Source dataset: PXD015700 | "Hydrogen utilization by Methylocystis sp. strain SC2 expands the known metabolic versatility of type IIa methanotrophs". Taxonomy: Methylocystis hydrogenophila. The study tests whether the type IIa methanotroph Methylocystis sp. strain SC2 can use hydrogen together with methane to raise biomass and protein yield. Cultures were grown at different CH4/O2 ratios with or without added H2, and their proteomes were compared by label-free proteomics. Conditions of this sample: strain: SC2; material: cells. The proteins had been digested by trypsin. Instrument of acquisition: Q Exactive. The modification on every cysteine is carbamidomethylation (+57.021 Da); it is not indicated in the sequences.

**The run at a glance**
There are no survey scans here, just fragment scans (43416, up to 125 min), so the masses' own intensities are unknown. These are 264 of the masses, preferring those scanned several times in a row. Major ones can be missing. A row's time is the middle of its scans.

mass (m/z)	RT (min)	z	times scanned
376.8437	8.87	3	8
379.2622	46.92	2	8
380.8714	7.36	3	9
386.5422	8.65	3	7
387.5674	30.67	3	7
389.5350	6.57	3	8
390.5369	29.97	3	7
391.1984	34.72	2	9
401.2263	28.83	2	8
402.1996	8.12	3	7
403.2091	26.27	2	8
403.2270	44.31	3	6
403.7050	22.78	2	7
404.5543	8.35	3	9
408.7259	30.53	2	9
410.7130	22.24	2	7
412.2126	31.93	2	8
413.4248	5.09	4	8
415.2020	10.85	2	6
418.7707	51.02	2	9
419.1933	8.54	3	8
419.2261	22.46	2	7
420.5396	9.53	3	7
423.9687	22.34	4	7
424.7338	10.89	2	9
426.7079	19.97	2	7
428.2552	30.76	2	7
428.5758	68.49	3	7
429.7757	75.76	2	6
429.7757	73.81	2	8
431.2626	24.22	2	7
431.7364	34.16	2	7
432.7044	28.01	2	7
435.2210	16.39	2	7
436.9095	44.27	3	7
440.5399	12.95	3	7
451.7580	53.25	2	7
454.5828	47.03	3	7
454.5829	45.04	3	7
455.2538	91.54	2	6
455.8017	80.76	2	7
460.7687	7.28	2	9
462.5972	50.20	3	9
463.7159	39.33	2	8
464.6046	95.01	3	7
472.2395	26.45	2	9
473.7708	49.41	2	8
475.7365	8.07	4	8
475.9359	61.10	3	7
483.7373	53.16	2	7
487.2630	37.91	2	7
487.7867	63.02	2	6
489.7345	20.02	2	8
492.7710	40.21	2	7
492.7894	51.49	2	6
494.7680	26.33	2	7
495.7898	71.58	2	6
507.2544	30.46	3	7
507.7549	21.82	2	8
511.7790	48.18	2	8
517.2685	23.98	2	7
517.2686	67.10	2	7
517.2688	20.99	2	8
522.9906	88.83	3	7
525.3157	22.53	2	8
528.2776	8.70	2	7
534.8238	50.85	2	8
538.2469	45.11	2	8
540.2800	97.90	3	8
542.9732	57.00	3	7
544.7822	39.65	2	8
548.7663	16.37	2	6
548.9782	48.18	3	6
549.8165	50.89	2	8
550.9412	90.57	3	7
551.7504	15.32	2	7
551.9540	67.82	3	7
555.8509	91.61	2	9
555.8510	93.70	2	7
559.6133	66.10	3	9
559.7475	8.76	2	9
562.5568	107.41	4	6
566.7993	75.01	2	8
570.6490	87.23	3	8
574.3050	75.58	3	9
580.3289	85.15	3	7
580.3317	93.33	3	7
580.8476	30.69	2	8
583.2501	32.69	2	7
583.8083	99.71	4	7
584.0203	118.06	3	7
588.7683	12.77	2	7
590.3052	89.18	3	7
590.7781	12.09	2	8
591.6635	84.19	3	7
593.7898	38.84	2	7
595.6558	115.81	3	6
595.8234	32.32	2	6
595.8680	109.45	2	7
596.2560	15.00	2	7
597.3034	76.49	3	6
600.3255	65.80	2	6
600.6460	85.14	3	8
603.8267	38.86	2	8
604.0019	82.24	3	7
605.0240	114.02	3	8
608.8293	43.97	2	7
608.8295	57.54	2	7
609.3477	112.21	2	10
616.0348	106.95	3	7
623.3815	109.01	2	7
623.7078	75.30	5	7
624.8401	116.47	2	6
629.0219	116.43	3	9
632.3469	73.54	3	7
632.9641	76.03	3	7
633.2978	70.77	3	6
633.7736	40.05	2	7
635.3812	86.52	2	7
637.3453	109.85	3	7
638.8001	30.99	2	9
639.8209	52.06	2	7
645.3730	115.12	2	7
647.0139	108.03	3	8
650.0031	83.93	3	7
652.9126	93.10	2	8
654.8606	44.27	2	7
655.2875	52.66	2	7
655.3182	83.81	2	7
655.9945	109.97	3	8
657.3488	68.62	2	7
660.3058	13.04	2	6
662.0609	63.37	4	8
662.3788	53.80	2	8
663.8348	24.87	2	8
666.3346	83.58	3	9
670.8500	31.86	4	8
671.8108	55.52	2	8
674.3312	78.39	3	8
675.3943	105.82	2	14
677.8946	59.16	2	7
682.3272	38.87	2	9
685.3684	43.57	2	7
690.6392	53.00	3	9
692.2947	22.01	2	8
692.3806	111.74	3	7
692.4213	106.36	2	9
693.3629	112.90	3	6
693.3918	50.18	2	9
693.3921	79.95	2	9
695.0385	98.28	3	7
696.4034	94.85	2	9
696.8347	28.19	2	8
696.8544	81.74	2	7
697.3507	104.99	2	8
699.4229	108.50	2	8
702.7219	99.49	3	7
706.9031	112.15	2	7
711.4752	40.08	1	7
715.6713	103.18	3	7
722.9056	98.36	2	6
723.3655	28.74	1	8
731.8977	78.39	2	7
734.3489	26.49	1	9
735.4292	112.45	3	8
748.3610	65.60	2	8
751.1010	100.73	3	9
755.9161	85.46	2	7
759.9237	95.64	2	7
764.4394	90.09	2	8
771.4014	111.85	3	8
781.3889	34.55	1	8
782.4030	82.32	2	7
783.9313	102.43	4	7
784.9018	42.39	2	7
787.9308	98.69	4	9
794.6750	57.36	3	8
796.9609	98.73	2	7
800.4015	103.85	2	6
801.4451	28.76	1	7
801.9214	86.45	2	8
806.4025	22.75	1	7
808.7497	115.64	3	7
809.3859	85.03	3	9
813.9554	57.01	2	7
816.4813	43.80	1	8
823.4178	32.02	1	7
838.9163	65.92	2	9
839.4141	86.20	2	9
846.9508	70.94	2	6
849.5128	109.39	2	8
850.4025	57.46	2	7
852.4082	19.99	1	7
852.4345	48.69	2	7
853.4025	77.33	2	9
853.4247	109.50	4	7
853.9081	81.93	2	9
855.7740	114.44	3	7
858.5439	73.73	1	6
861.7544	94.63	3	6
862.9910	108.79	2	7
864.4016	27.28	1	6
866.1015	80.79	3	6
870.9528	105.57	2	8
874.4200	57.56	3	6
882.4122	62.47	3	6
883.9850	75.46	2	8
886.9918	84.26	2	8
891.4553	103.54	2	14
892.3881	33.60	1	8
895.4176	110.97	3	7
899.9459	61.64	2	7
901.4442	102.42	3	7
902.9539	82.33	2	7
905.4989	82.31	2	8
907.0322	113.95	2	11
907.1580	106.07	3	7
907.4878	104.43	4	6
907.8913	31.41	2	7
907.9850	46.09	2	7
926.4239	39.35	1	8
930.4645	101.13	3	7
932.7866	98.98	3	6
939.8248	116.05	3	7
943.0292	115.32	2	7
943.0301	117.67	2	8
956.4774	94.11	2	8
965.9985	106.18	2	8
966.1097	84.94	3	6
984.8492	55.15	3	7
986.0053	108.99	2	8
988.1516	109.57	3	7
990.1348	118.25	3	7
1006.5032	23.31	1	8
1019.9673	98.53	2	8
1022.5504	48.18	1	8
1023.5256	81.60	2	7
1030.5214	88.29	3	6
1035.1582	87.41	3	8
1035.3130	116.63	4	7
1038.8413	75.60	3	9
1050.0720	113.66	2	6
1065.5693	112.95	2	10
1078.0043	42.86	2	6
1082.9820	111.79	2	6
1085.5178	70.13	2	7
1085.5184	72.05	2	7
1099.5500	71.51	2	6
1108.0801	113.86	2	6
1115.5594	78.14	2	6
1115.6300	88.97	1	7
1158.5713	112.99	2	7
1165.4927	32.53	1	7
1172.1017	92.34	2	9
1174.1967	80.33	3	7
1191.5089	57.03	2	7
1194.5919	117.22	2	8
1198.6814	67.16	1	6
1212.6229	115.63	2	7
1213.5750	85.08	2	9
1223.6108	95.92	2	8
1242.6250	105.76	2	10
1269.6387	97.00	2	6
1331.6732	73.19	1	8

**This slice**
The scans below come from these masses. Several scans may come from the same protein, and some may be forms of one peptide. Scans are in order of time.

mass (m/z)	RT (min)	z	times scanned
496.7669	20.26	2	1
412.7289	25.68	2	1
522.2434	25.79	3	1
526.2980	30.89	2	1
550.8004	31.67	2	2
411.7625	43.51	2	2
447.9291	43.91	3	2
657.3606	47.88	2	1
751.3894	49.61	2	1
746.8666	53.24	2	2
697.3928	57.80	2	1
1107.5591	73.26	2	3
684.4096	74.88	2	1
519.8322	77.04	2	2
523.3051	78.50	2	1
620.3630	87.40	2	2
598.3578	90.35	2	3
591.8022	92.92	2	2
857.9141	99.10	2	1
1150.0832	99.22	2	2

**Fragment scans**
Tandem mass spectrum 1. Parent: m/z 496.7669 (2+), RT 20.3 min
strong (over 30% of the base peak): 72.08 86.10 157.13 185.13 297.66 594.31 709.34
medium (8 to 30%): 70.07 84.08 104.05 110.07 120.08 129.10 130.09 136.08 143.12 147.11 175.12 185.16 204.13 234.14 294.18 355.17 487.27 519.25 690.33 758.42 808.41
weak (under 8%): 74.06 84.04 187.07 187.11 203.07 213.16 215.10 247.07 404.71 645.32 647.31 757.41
Interpretation: ALVDPNAHR, 0.98
Protein: DNA repair protein RecN (recN, A0A3G8M4S2, Methylocystis rosea)
Annotated peaks:
  70.07 imm. P
  72.08 imm. V
  86.10 imm. L/I
  110.07 imm. H
  157.13 a2
  175.12 y1
  185.13 b2
  185.16 internal LV-CO
  187.11 internal VD-CO
  213.16 internal LV
  215.10 internal VD
  297.66 y5++
  355.17 y6++
  404.71 y7++
  594.31 y5
  709.34 y6
  808.41 y7

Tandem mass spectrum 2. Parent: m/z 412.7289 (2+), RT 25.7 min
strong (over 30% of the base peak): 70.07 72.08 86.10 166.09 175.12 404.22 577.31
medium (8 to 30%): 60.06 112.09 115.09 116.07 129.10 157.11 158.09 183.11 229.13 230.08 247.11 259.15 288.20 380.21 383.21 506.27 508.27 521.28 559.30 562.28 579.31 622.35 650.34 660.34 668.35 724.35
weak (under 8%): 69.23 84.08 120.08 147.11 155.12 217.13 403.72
Interpretation: RFFGAAR, 0.99
Protein: Transcription termination factor Rho (rho, A0A3G8M792, Methylocystis rosea)
Annotated peaks:
  112.09 imm. R-NH3
  120.08 imm. F
  157.11 y1-H2O
  158.09 y1-NH3
  175.12 y1
  229.13 y2-NH3
  403.72 precursor-H2O++
  404.22 precursor-NH3++
  508.27 b4
  521.28 y5
  562.28 b5-NH3
  579.31 b5
  622.35 a6
  650.34 b6
  668.35 y6

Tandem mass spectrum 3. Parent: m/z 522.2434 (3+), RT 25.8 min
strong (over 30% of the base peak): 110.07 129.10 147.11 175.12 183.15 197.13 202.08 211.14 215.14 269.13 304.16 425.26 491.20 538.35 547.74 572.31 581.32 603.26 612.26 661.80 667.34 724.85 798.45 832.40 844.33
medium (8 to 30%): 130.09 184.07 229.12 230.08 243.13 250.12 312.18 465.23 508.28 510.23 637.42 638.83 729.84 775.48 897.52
Interpretation: ELVEIHCQHDER, 0.99
Protein: DNA repair protein RecN (recN, A0A3G8M4S2, Methylocystis rosea)
Annotated peaks:
  110.07 imm. H
  175.12 y1
  215.14 a2
  229.12 internal VE
  243.13 b2
  304.16 y2
  491.20 y7++
  547.74 y8++
  603.26 y9-H2O++
  612.26 y9++
  661.80 y10++
  844.33 y6

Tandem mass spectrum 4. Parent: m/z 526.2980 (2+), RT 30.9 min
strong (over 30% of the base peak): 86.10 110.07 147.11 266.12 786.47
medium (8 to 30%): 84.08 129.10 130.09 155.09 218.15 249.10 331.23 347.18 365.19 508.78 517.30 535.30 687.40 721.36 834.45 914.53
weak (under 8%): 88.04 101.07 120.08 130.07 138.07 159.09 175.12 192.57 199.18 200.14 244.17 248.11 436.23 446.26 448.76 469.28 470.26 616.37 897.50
Interpretation: HQVAVADLAK, 0.99
Protein: DNA repair protein RecN (recN, A0A3G8M4S2, Methylocystis rosea)
Annotated peaks:
  84.08 imm. K-NH3
  86.10 imm. L/I
  88.04 imm. D
  101.07 imm. Q
  110.07 imm. H
  129.10 y1-H2O
  130.09 y1-NH3
  147.11 y1
  200.14 y2-H2O
  218.15 y2
  248.11 b2-H2O
  249.10 b2-NH3
  266.12 b2
  331.23 y3
  347.18 b3-H2O
  365.19 b3
  436.23 b4
  446.26 y4
  448.76 y9-H2O++
  517.30 y5
  535.30 b5
  616.37 y6
  687.40 y7
  721.36 b7
  786.47 y8
  834.45 b8
  897.50 y9-NH3
  914.53 y9

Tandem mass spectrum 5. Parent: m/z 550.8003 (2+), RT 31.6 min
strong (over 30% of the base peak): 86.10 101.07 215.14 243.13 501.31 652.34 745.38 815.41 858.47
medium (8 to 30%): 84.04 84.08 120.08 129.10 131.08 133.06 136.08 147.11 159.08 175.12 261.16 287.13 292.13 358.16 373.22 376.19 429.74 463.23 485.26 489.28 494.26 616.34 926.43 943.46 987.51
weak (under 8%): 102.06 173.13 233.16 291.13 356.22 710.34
Interpretation: LEIEDPTRK, 0.99
Protein: Transcription termination factor Rho (rho, A0A3G8M792, Methylocystis rosea)
Annotated peaks:
  84.04 imm. E-H2O
  84.08 imm. K-NH3
  86.10 imm. L/I
  102.06 imm. E
  129.10 y1-H2O
  147.11 y1
  215.14 a2
  243.13 b2
  356.22 b3
  358.16 internal IED
  429.74 y7++
  485.26 b4
  494.26 y8++
  501.31 y4
  616.34 y5
  745.38 y6
  858.47 y7
  987.51 y8
Probable second peptide in the scan: SAQYYINSR (2+), giving b2 159.08, y1 175.12, b3 287.13, y3 376.19, y4 489.28, y5 652.34, y6 815.41, y7 943.46

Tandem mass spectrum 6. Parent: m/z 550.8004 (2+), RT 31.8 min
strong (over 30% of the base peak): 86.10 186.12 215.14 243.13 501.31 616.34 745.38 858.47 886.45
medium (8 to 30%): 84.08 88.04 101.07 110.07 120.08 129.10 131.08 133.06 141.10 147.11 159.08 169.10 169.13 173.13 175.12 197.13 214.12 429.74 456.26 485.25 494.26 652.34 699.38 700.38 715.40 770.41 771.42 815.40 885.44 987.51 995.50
The same precursor as scan 5 and at about the same time. The peaks in common include scan 5's y1, y4, y5, y6, y7, y7++, y8 and y8++.
Interpretation: LEIEDPTRK, 0.99
Protein: Transcription termination factor Rho (rho, A0A3G8M792, Methylocystis rosea)
Annotated peaks:
  84.08 imm. K-NH3
  86.10 imm. L/I
  88.04 imm. D
  129.10 y1-H2O
  147.11 y1
  215.14 a2
  243.13 b2
  429.74 y7++
  494.26 y8++
  501.31 y4
  616.34 y5
  745.38 y6
  858.47 y7
  987.51 y8

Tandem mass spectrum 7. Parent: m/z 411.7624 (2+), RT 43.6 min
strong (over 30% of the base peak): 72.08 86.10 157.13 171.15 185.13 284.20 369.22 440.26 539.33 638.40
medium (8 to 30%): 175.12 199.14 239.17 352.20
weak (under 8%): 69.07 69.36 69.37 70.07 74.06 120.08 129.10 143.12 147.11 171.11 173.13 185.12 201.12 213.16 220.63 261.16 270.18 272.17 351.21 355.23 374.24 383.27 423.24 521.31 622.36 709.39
Interpretation: ALVVAPPR, 0.99
Protein: Transcription termination factor Rho (rho, A0A3G8M792, Methylocystis rosea)
Annotated peaks:
  70.07 imm. P
  72.08 imm. V
  86.10 imm. L/I
  143.12 internal VA-CO
  157.13 a2
  171.11 internal VA
  171.15 internal VV-CO
  175.12 y1
  185.13 b2
  199.14 internal VV
  213.16 internal LV
  220.63 y4++
  270.18 internal VVA
  272.17 y2
  284.20 b3
  351.21 y3-H2O
  352.20 y3-NH3
  369.22 y3
  383.27 b4
  423.24 y4-NH3
  440.26 y4
  539.33 y5
  638.40 y6

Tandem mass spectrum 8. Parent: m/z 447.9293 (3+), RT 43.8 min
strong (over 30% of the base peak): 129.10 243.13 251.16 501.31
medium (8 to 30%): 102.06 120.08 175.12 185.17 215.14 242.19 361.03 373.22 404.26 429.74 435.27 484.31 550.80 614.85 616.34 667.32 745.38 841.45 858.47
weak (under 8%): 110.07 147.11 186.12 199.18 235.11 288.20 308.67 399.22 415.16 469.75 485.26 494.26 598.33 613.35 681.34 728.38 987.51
Relative to scan 6, this peptide measures about 241.18 Da heavier. Shared peaks include scan 6's y1, y4, y5, y6, y7, y7++, y8 and y8++. Shifted by that mass: scan 6's b2 to 484.31 (b4 here).
Interpretation: LKLEIEDPTRK, 0.99
Protein: Transcription termination factor Rho (rho, A0A3G8M792, Methylocystis rosea)
Annotated peaks:
  102.06 imm. E
  129.10 y1-H2O
  147.11 y1
  215.14 internal LE-CO
  242.19 b2
  243.13 internal LE
  251.16 y4++
  308.67 y5++
  404.26 y3
  429.74 y7++
  484.31 b4
  485.26 y8-H2O++
  494.26 y8++
  501.31 y4
  550.80 y9++
  614.85 y10++
  616.34 y5
  745.38 y6
  841.45 y7-NH3
  858.47 y7
  987.51 y8

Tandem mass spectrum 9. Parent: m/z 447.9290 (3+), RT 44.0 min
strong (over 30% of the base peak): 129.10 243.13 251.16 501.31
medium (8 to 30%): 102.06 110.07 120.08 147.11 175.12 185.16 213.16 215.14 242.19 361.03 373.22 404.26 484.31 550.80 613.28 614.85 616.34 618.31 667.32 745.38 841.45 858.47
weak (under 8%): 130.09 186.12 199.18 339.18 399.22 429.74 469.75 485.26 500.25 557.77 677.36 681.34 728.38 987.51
Same precursor as scan 8 and at about the same time. Recurring here: scan 8's y4++, y5, y6, y7, y7++, y8, y9++ and y10++.
Interpretation: LKLEIEDPTRK, 0.99
Protein: Transcription termination factor Rho (rho, A0A3G8M792, Methylocystis rosea)
Annotated peaks:
  102.06 imm. E
  129.10 y1-H2O
  130.09 y1-NH3
  147.11 y1
  215.14 internal LE-CO
  242.19 b2
  243.13 internal LE
  251.16 y4++
  404.26 y3
  429.74 y7++
  484.31 b4
  485.26 y8-H2O++
  501.31 y4
  550.80 y9++
  614.85 y10++
  616.34 y5
  745.38 y6
  841.45 y7-NH3
  858.47 y7
  987.51 y8

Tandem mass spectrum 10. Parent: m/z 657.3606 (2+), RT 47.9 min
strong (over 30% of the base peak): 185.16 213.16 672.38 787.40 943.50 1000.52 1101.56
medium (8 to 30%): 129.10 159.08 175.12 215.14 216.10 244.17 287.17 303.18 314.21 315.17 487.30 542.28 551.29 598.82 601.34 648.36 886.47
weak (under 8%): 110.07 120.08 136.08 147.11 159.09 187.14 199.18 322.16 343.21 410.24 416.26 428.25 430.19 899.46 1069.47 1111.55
Interpretation: VLTGGVDANALQR, 0.99
Protein: Transcription termination factor Rho (rho, A0A3G8M792, Methylocystis rosea)
Annotated peaks:
  159.08 internal TG
  175.12 y1
  185.16 a2
  187.14 internal LT-CO
  213.16 b2
  215.14 internal LT
  216.10 internal TGG
  303.18 y2
  314.21 b3
  315.17 internal TGGV
  410.24 b5-H2O
  416.26 y3
  428.25 b5
  487.30 y4
  542.28 y11-H2O++
  551.29 y11++
  598.82 y12-H2O++
  601.34 y5
  648.36 precursor-H2O++
  672.38 y6
  787.40 y7
  886.47 y8
  943.50 y9
  1000.52 y10
  1101.56 y11

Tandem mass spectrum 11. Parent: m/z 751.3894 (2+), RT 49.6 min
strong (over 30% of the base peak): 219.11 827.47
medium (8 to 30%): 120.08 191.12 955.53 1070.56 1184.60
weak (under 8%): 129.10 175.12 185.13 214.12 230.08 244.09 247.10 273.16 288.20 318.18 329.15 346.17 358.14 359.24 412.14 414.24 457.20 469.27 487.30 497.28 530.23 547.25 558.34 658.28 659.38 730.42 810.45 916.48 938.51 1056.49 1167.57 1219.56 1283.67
Interpretation: AFVNDQPATAQALR, 0.99
Protein: DNA repair protein RecN (recN, A0A3G8M4S2, Methylocystis rosea)
Annotated peaks:
  120.08 imm. F
  175.12 y1
  185.13 internal AL
  191.12 a2
  214.12 internal VN
  219.11 b2
  230.08 internal ND
  244.09 internal DQ
  288.20 y2
  318.18 b3
  329.15 internal VND
  358.14 internal NDQ
  359.24 y3
  414.24 y8++
  457.20 internal VNDQ
  469.27 y9-H2O++
  487.30 y4
  530.23 b5-NH3
  547.25 b5
  558.34 y5
  658.28 b6-NH3
  659.38 y6
  730.42 y7
  810.45 y8-NH3
  827.47 y8
  938.51 y9-NH3
  955.53 y9
  1070.56 y10
  1167.57 y11-NH3
  1184.60 y11
  1283.67 y12

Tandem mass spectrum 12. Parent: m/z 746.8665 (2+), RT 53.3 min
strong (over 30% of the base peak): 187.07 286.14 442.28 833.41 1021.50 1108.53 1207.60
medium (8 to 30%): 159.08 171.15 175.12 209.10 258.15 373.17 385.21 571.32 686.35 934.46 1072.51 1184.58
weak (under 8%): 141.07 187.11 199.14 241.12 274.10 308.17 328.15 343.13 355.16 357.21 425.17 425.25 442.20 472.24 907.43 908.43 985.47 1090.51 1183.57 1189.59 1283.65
Interpretation: GEVVSSTFDEPAVR, 0.99
Protein: Transcription termination factor Rho (rho, A0A3G8M792, Methylocystis rosea)
Annotated peaks:
  159.08 a2
  171.15 internal VV-CO
  175.12 y1
  187.07 b2
  187.11 internal VS
  199.14 internal VV
  258.15 a3
  286.14 b3
  357.21 a4
  385.21 b4
  425.25 y4-NH3
  442.28 y4
  472.24 b5
  571.32 y5
  686.35 y6
  833.41 y7
  934.46 y8
  1021.50 y9
  1090.51 y10-H2O
  1108.53 y10
  1189.59 y11-H2O
  1207.60 y11

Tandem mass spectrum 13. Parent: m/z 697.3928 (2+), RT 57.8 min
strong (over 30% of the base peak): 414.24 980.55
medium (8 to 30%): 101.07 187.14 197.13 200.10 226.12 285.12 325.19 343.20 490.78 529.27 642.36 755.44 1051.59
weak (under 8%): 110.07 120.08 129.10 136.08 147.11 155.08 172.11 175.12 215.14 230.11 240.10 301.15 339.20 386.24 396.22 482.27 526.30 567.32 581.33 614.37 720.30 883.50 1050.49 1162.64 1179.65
Interpretation: LTQAPQLLDAPAR, 0.99
Protein: DNA repair protein RecN (recN, A0A3G8M4S2, Methylocystis rosea)
Annotated peaks:
  101.07 imm. Q
  172.11 internal QA-CO
  175.12 y1
  187.14 a2
  197.13 b2-H2O
  200.10 internal QA
  215.14 b2
  226.12 internal PQ
  230.11 internal TQ
  301.15 internal TQA
  325.19 b3-H2O
  339.20 internal PQL
  343.20 b3
  396.22 b4-H2O
  414.24 y4
  482.27 y9-NH3++
  490.78 y9++
  526.30 y10++
  529.27 y5
  581.33 y11-H2O++
  642.36 y6
  755.44 y7
  883.50 y8
  980.55 b9
  1051.59 b10
  1162.64 y11-NH3
  1179.65 y11

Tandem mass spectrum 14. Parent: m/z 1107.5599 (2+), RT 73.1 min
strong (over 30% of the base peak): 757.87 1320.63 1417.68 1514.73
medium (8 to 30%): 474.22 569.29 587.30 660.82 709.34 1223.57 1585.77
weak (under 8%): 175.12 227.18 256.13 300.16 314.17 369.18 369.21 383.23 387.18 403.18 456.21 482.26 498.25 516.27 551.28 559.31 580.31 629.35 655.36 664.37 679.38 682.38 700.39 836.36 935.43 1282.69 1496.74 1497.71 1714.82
Interpretation: ILSSVEAPPPPGGSMDVGQTFK, 0.90
Protein: Energy transducer TonB (F7D13_11010, A0ABX6EIA4, Methylocystis rosea)
Annotated peaks:
  227.18 b2
  300.16 internal VEA
  383.23 b4-H2O
  403.18 internal SSVE
  580.31 y5
  629.35 b6
  660.82 y13++
  679.38 y6
  682.38 b7-H2O
  700.39 b7
  709.34 y14++
  757.87 y15++
  1223.57 y12
  1320.63 y13
  1417.68 y14
  1497.71 y15-NH3
  1514.73 y15
  1585.77 y16
  1714.82 y17

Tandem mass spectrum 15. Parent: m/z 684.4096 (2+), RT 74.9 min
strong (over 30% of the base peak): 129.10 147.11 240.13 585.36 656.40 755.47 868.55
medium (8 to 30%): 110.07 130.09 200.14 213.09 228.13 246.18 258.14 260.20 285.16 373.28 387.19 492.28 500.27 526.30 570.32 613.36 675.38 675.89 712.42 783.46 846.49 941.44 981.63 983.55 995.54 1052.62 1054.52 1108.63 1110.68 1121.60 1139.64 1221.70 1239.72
Interpretation: KEELLVAPDILK, 0.99
Protein: Transcription termination factor Rho (rho, A0A3G8M792, Methylocystis rosea)
Annotated peaks:
  129.10 y1-H2O
  130.09 y1-NH3
  147.11 y1
  213.09 internal PD
  240.13 b2-H2O
  258.14 b2
  260.20 y2
  373.28 y3
  387.19 b3
  500.27 b4
  585.36 y5
  613.36 b5
  656.40 y6
  675.89 precursor-NH3++
  712.42 b6
  755.47 y7
  783.46 b7
  868.55 y8
  981.63 y9
  995.54 b9
  1108.63 b10
  1110.68 y10
  1239.72 y11

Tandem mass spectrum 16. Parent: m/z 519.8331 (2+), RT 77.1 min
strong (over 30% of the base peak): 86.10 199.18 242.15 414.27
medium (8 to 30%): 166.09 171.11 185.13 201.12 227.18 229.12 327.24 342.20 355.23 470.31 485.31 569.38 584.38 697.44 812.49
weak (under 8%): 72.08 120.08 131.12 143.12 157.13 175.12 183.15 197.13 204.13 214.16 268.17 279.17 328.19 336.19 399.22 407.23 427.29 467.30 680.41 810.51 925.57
Interpretation: LIDLVAPIGK, 0.50; IIDLVAPIGK, 0.50
Leucine and isoleucine cannot be told apart here.
Protein: Transcription termination factor Rho (rho, A0A3G8M792, Methylocystis rosea)
Annotated peaks under the best match:
  72.08 imm. V
  86.10 imm. L/I
  143.12 internal VA-CO
  171.11 internal VA
  199.18 a2
  201.12 internal ID-CO
  204.13 y2
  227.18 b2
  229.12 internal ID
  268.17 internal VAP
  328.19 internal DLV
  342.20 b3
  399.22 internal DLVA
  414.27 y4
  485.31 y5
  584.38 y6
  812.49 y8
  925.57 y9

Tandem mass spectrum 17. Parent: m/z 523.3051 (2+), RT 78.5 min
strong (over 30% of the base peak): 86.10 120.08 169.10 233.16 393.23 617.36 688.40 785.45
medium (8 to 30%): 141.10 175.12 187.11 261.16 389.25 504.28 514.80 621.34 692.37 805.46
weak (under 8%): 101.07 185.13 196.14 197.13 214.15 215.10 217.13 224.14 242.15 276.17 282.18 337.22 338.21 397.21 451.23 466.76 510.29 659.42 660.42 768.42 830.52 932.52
Interpretation: IFPALDITR, 0.99
Protein: Transcription termination factor Rho (rho, A0A3G8M792, Methylocystis rosea)
Annotated peaks:
  86.10 imm. L/I
  120.08 imm. F
  141.10 internal PA-CO
  169.10 internal PA
  175.12 y1
  185.13 internal AL
  233.16 a2
  261.16 b2
  276.17 y2
  282.18 internal PAL
  389.25 y3
  393.23 y7++
  397.21 internal PALD
  466.76 y8++
  504.28 y4
  510.29 internal PALDI
  514.80 precursor-NH3++
  617.36 y5
  688.40 y6
  768.42 y7-NH3
  785.45 y7
  932.52 y8
Probable second peptide in the scan: QLIAGLFER (2+), giving b2 242.15, y3 451.23, y5 621.34, y6 692.37, y7 805.46

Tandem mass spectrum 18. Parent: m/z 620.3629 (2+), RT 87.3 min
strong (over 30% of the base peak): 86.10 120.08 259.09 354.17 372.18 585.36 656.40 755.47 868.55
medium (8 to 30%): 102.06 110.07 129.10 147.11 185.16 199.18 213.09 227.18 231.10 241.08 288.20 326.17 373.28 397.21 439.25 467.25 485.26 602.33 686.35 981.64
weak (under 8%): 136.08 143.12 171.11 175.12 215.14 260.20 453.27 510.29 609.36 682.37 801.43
Against scan 15, the neutral mass is about 128.09 Da lighter. Recurring here: scan 15's y1, y2, y3, y5, y6, y7, y8 and y9. Moved by the same mass: that scan's b3 to 259.09 (b2 here), b4 to 372.18 (b3 here), b5 to 485.26 (b4 here).
Interpretation: EELLVAPDILK, 0.99
Protein: Transcription termination factor Rho (rho, A0A3G8M792, Methylocystis rosea)
Annotated peaks:
  86.10 imm. L/I
  102.06 a1
  129.10 y1-H2O
  143.12 internal VA-CO
  147.11 y1
  171.11 internal VA
  199.18 internal LL-CO
  213.09 internal PD
  227.18 internal LL
  231.10 a2
  241.08 b2-H2O
  259.09 b2
  260.20 y2
  326.17 internal PDI
  354.17 b3-H2O
  372.18 b3
  373.28 y3
  397.21 internal APDI
  439.25 internal PDIL
  467.25 b4-H2O
  485.26 b4
  585.36 y5
  656.40 y6
  755.47 y7
  868.55 y8
  981.64 y9

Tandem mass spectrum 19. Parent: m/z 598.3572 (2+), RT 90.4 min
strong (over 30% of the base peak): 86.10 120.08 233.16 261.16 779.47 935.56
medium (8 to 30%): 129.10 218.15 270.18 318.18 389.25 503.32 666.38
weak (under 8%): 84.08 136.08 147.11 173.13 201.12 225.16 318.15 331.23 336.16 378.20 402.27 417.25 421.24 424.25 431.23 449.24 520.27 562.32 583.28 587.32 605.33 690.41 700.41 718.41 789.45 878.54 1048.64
Interpretation: FLGVLYTAIAK, 0.99
Protein: Energy transducer TonB (F7D13_11010, A0ABX6EIA4, Methylocystis rosea)
Annotated peaks:
  84.08 imm. K-NH3
  86.10 imm. L/I
  120.08 imm. F
  129.10 y1-H2O
  136.08 imm. Y
  147.11 y1
  201.12 y2-NH3
  218.15 y2
  233.16 a2
  261.16 b2
  270.18 internal LGV
  318.15 internal YTA-H2O
  318.18 b3
  331.23 y3
  336.16 internal YTA
  378.20 internal LYT
  389.25 a4
  402.27 y4
  417.25 b4
  449.24 internal LYTA
  503.32 y5
  666.38 y6
  779.47 y7
  878.54 y8
  935.56 y9
  1048.64 y10

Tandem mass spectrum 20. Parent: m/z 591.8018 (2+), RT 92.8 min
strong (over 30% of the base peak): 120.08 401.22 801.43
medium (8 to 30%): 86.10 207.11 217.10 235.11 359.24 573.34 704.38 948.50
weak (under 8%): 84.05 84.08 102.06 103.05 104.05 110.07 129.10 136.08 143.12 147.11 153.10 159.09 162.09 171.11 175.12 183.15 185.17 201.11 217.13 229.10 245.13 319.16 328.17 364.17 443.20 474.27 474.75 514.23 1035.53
Interpretation: not identified

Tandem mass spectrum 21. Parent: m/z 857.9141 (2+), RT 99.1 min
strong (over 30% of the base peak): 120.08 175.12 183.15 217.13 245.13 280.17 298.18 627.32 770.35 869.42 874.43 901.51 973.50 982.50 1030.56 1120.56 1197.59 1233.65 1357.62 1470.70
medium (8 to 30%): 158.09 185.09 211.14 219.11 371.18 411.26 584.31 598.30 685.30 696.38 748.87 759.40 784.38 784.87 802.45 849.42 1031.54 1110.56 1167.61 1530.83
Interpretation: AFAEEHEVENASLLR, 0.85; anything else, 0.15
Protein: Transcription termination factor Rho (rho, A0A3G8M792, Methylocystis rosea)
Annotated peaks:
  120.08 imm. F
  158.09 y1-NH3
  175.12 y1
  219.11 b2
  584.31 y10++
  685.30 b6
  748.87 y13++
  802.45 y7
  849.42 precursor-NH3++
  901.51 y8
  1030.56 y9
  1167.61 y10

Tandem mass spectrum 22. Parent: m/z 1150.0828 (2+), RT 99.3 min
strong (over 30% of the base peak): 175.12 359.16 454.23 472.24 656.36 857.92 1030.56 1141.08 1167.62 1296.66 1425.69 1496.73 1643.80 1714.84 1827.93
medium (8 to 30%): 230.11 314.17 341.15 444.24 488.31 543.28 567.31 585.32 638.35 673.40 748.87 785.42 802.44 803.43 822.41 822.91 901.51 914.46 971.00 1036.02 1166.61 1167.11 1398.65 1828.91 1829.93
Compared with scan 21, the neutral mass is about 584.34 Da heavier. The peaks in common include that scan's y1, y7, y8, y9, y10 and y13++. Moved by the same mass: scan 21's b2 to 803.43 (b8 here).
Interpretation: SAAELLAFAEEHEVENASLLR, 0.99
Protein: Transcription termination factor Rho (rho, A0A3G8M792, Methylocystis rosea)
Annotated peaks:
  175.12 y1
  230.11 b3
  314.17 internal AEL
  341.15 b4-H2O
  359.16 b4
  444.24 a5
  454.23 b5-H2O
  472.24 b5
  488.31 y4
  567.31 b6-H2O
  585.32 b6
  638.35 b7-H2O
  656.36 b7
  673.40 y6
  748.87 y13++
  785.42 b8-H2O
  802.44 y7
  803.43 b8
  822.41 y14++
  822.91 y14++ M+1
  857.92 y15++
  901.51 y8
  914.46 y16++
  971.00 y17++
  1030.56 y9
  1141.08 precursor-H2O++
  1167.62 y10
  1296.66 y11
  1398.65 b13
  1425.69 y12
  1496.73 y13
  1643.80 y14
  1714.84 y15
  1827.93 y16

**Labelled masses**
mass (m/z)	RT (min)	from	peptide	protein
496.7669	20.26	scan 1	ALVDPNAHR	recN
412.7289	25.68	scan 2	RFFGAAR	rho
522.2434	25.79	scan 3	ELVEIHCQHDER	recN
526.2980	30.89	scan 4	HQVAVADLAK	recN
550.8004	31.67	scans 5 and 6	LEIEDPTRK	rho
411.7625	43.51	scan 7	ALVVAPPR	rho
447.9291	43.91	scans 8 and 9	LKLEIEDPTRK	rho
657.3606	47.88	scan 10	VLTGGVDANALQR	rho
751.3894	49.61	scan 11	AFVNDQPATAQALR	recN
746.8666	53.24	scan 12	GEVVSSTFDEPAVR	rho
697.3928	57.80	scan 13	LTQAPQLLDAPAR	recN
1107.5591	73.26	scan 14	ILSSVEAPPPPGGSMDVGQTFK	Energy transducer TonB (A0ABX6EIA4)
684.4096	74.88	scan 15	KEELLVAPDILK	rho
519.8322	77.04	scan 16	LIDLVAPIGK (I or L uncertain)	rho
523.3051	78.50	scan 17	IFPALDITR	rho
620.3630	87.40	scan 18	EELLVAPDILK	rho
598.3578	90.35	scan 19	FLGVLYTAIAK	Energy transducer TonB (A0ABX6EIA4)
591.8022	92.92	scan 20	no label	-
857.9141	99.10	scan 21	AFAEEHEVENASLLR	rho
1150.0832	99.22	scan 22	SAAELLAFAEEHEVENASLLR	rho

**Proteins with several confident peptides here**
- Scans 1, 3, 4, 11 and 13: 5 peptides of DNA repair protein RecN (recN, A0A3G8M4S2, Methylocystis rosea). These scans cover residues 105-118, 123-143, 255-267 and 314-323 of its 559 residues.
- Scans 2, 5, 6, 7, 8, 9, 10, 12, 15, 16, 17, 18, 21 and 22: 12 peptides of Transcription termination factor Rho (rho, A0A3G8M792, Methylocystis rosea). These scans cover residues 13-33, 148-158, 164-173, 177-184, 228-241, 287-299, 302-308, 357-365 and 370-381 of its 421 residues.
- Scans 14 and 19: 2 peptides of Energy transducer TonB (F7D13_11010, A0ABX6EIA4, Methylocystis rosea). These scans cover residues 75-85 and 130-151 of its 157 residues.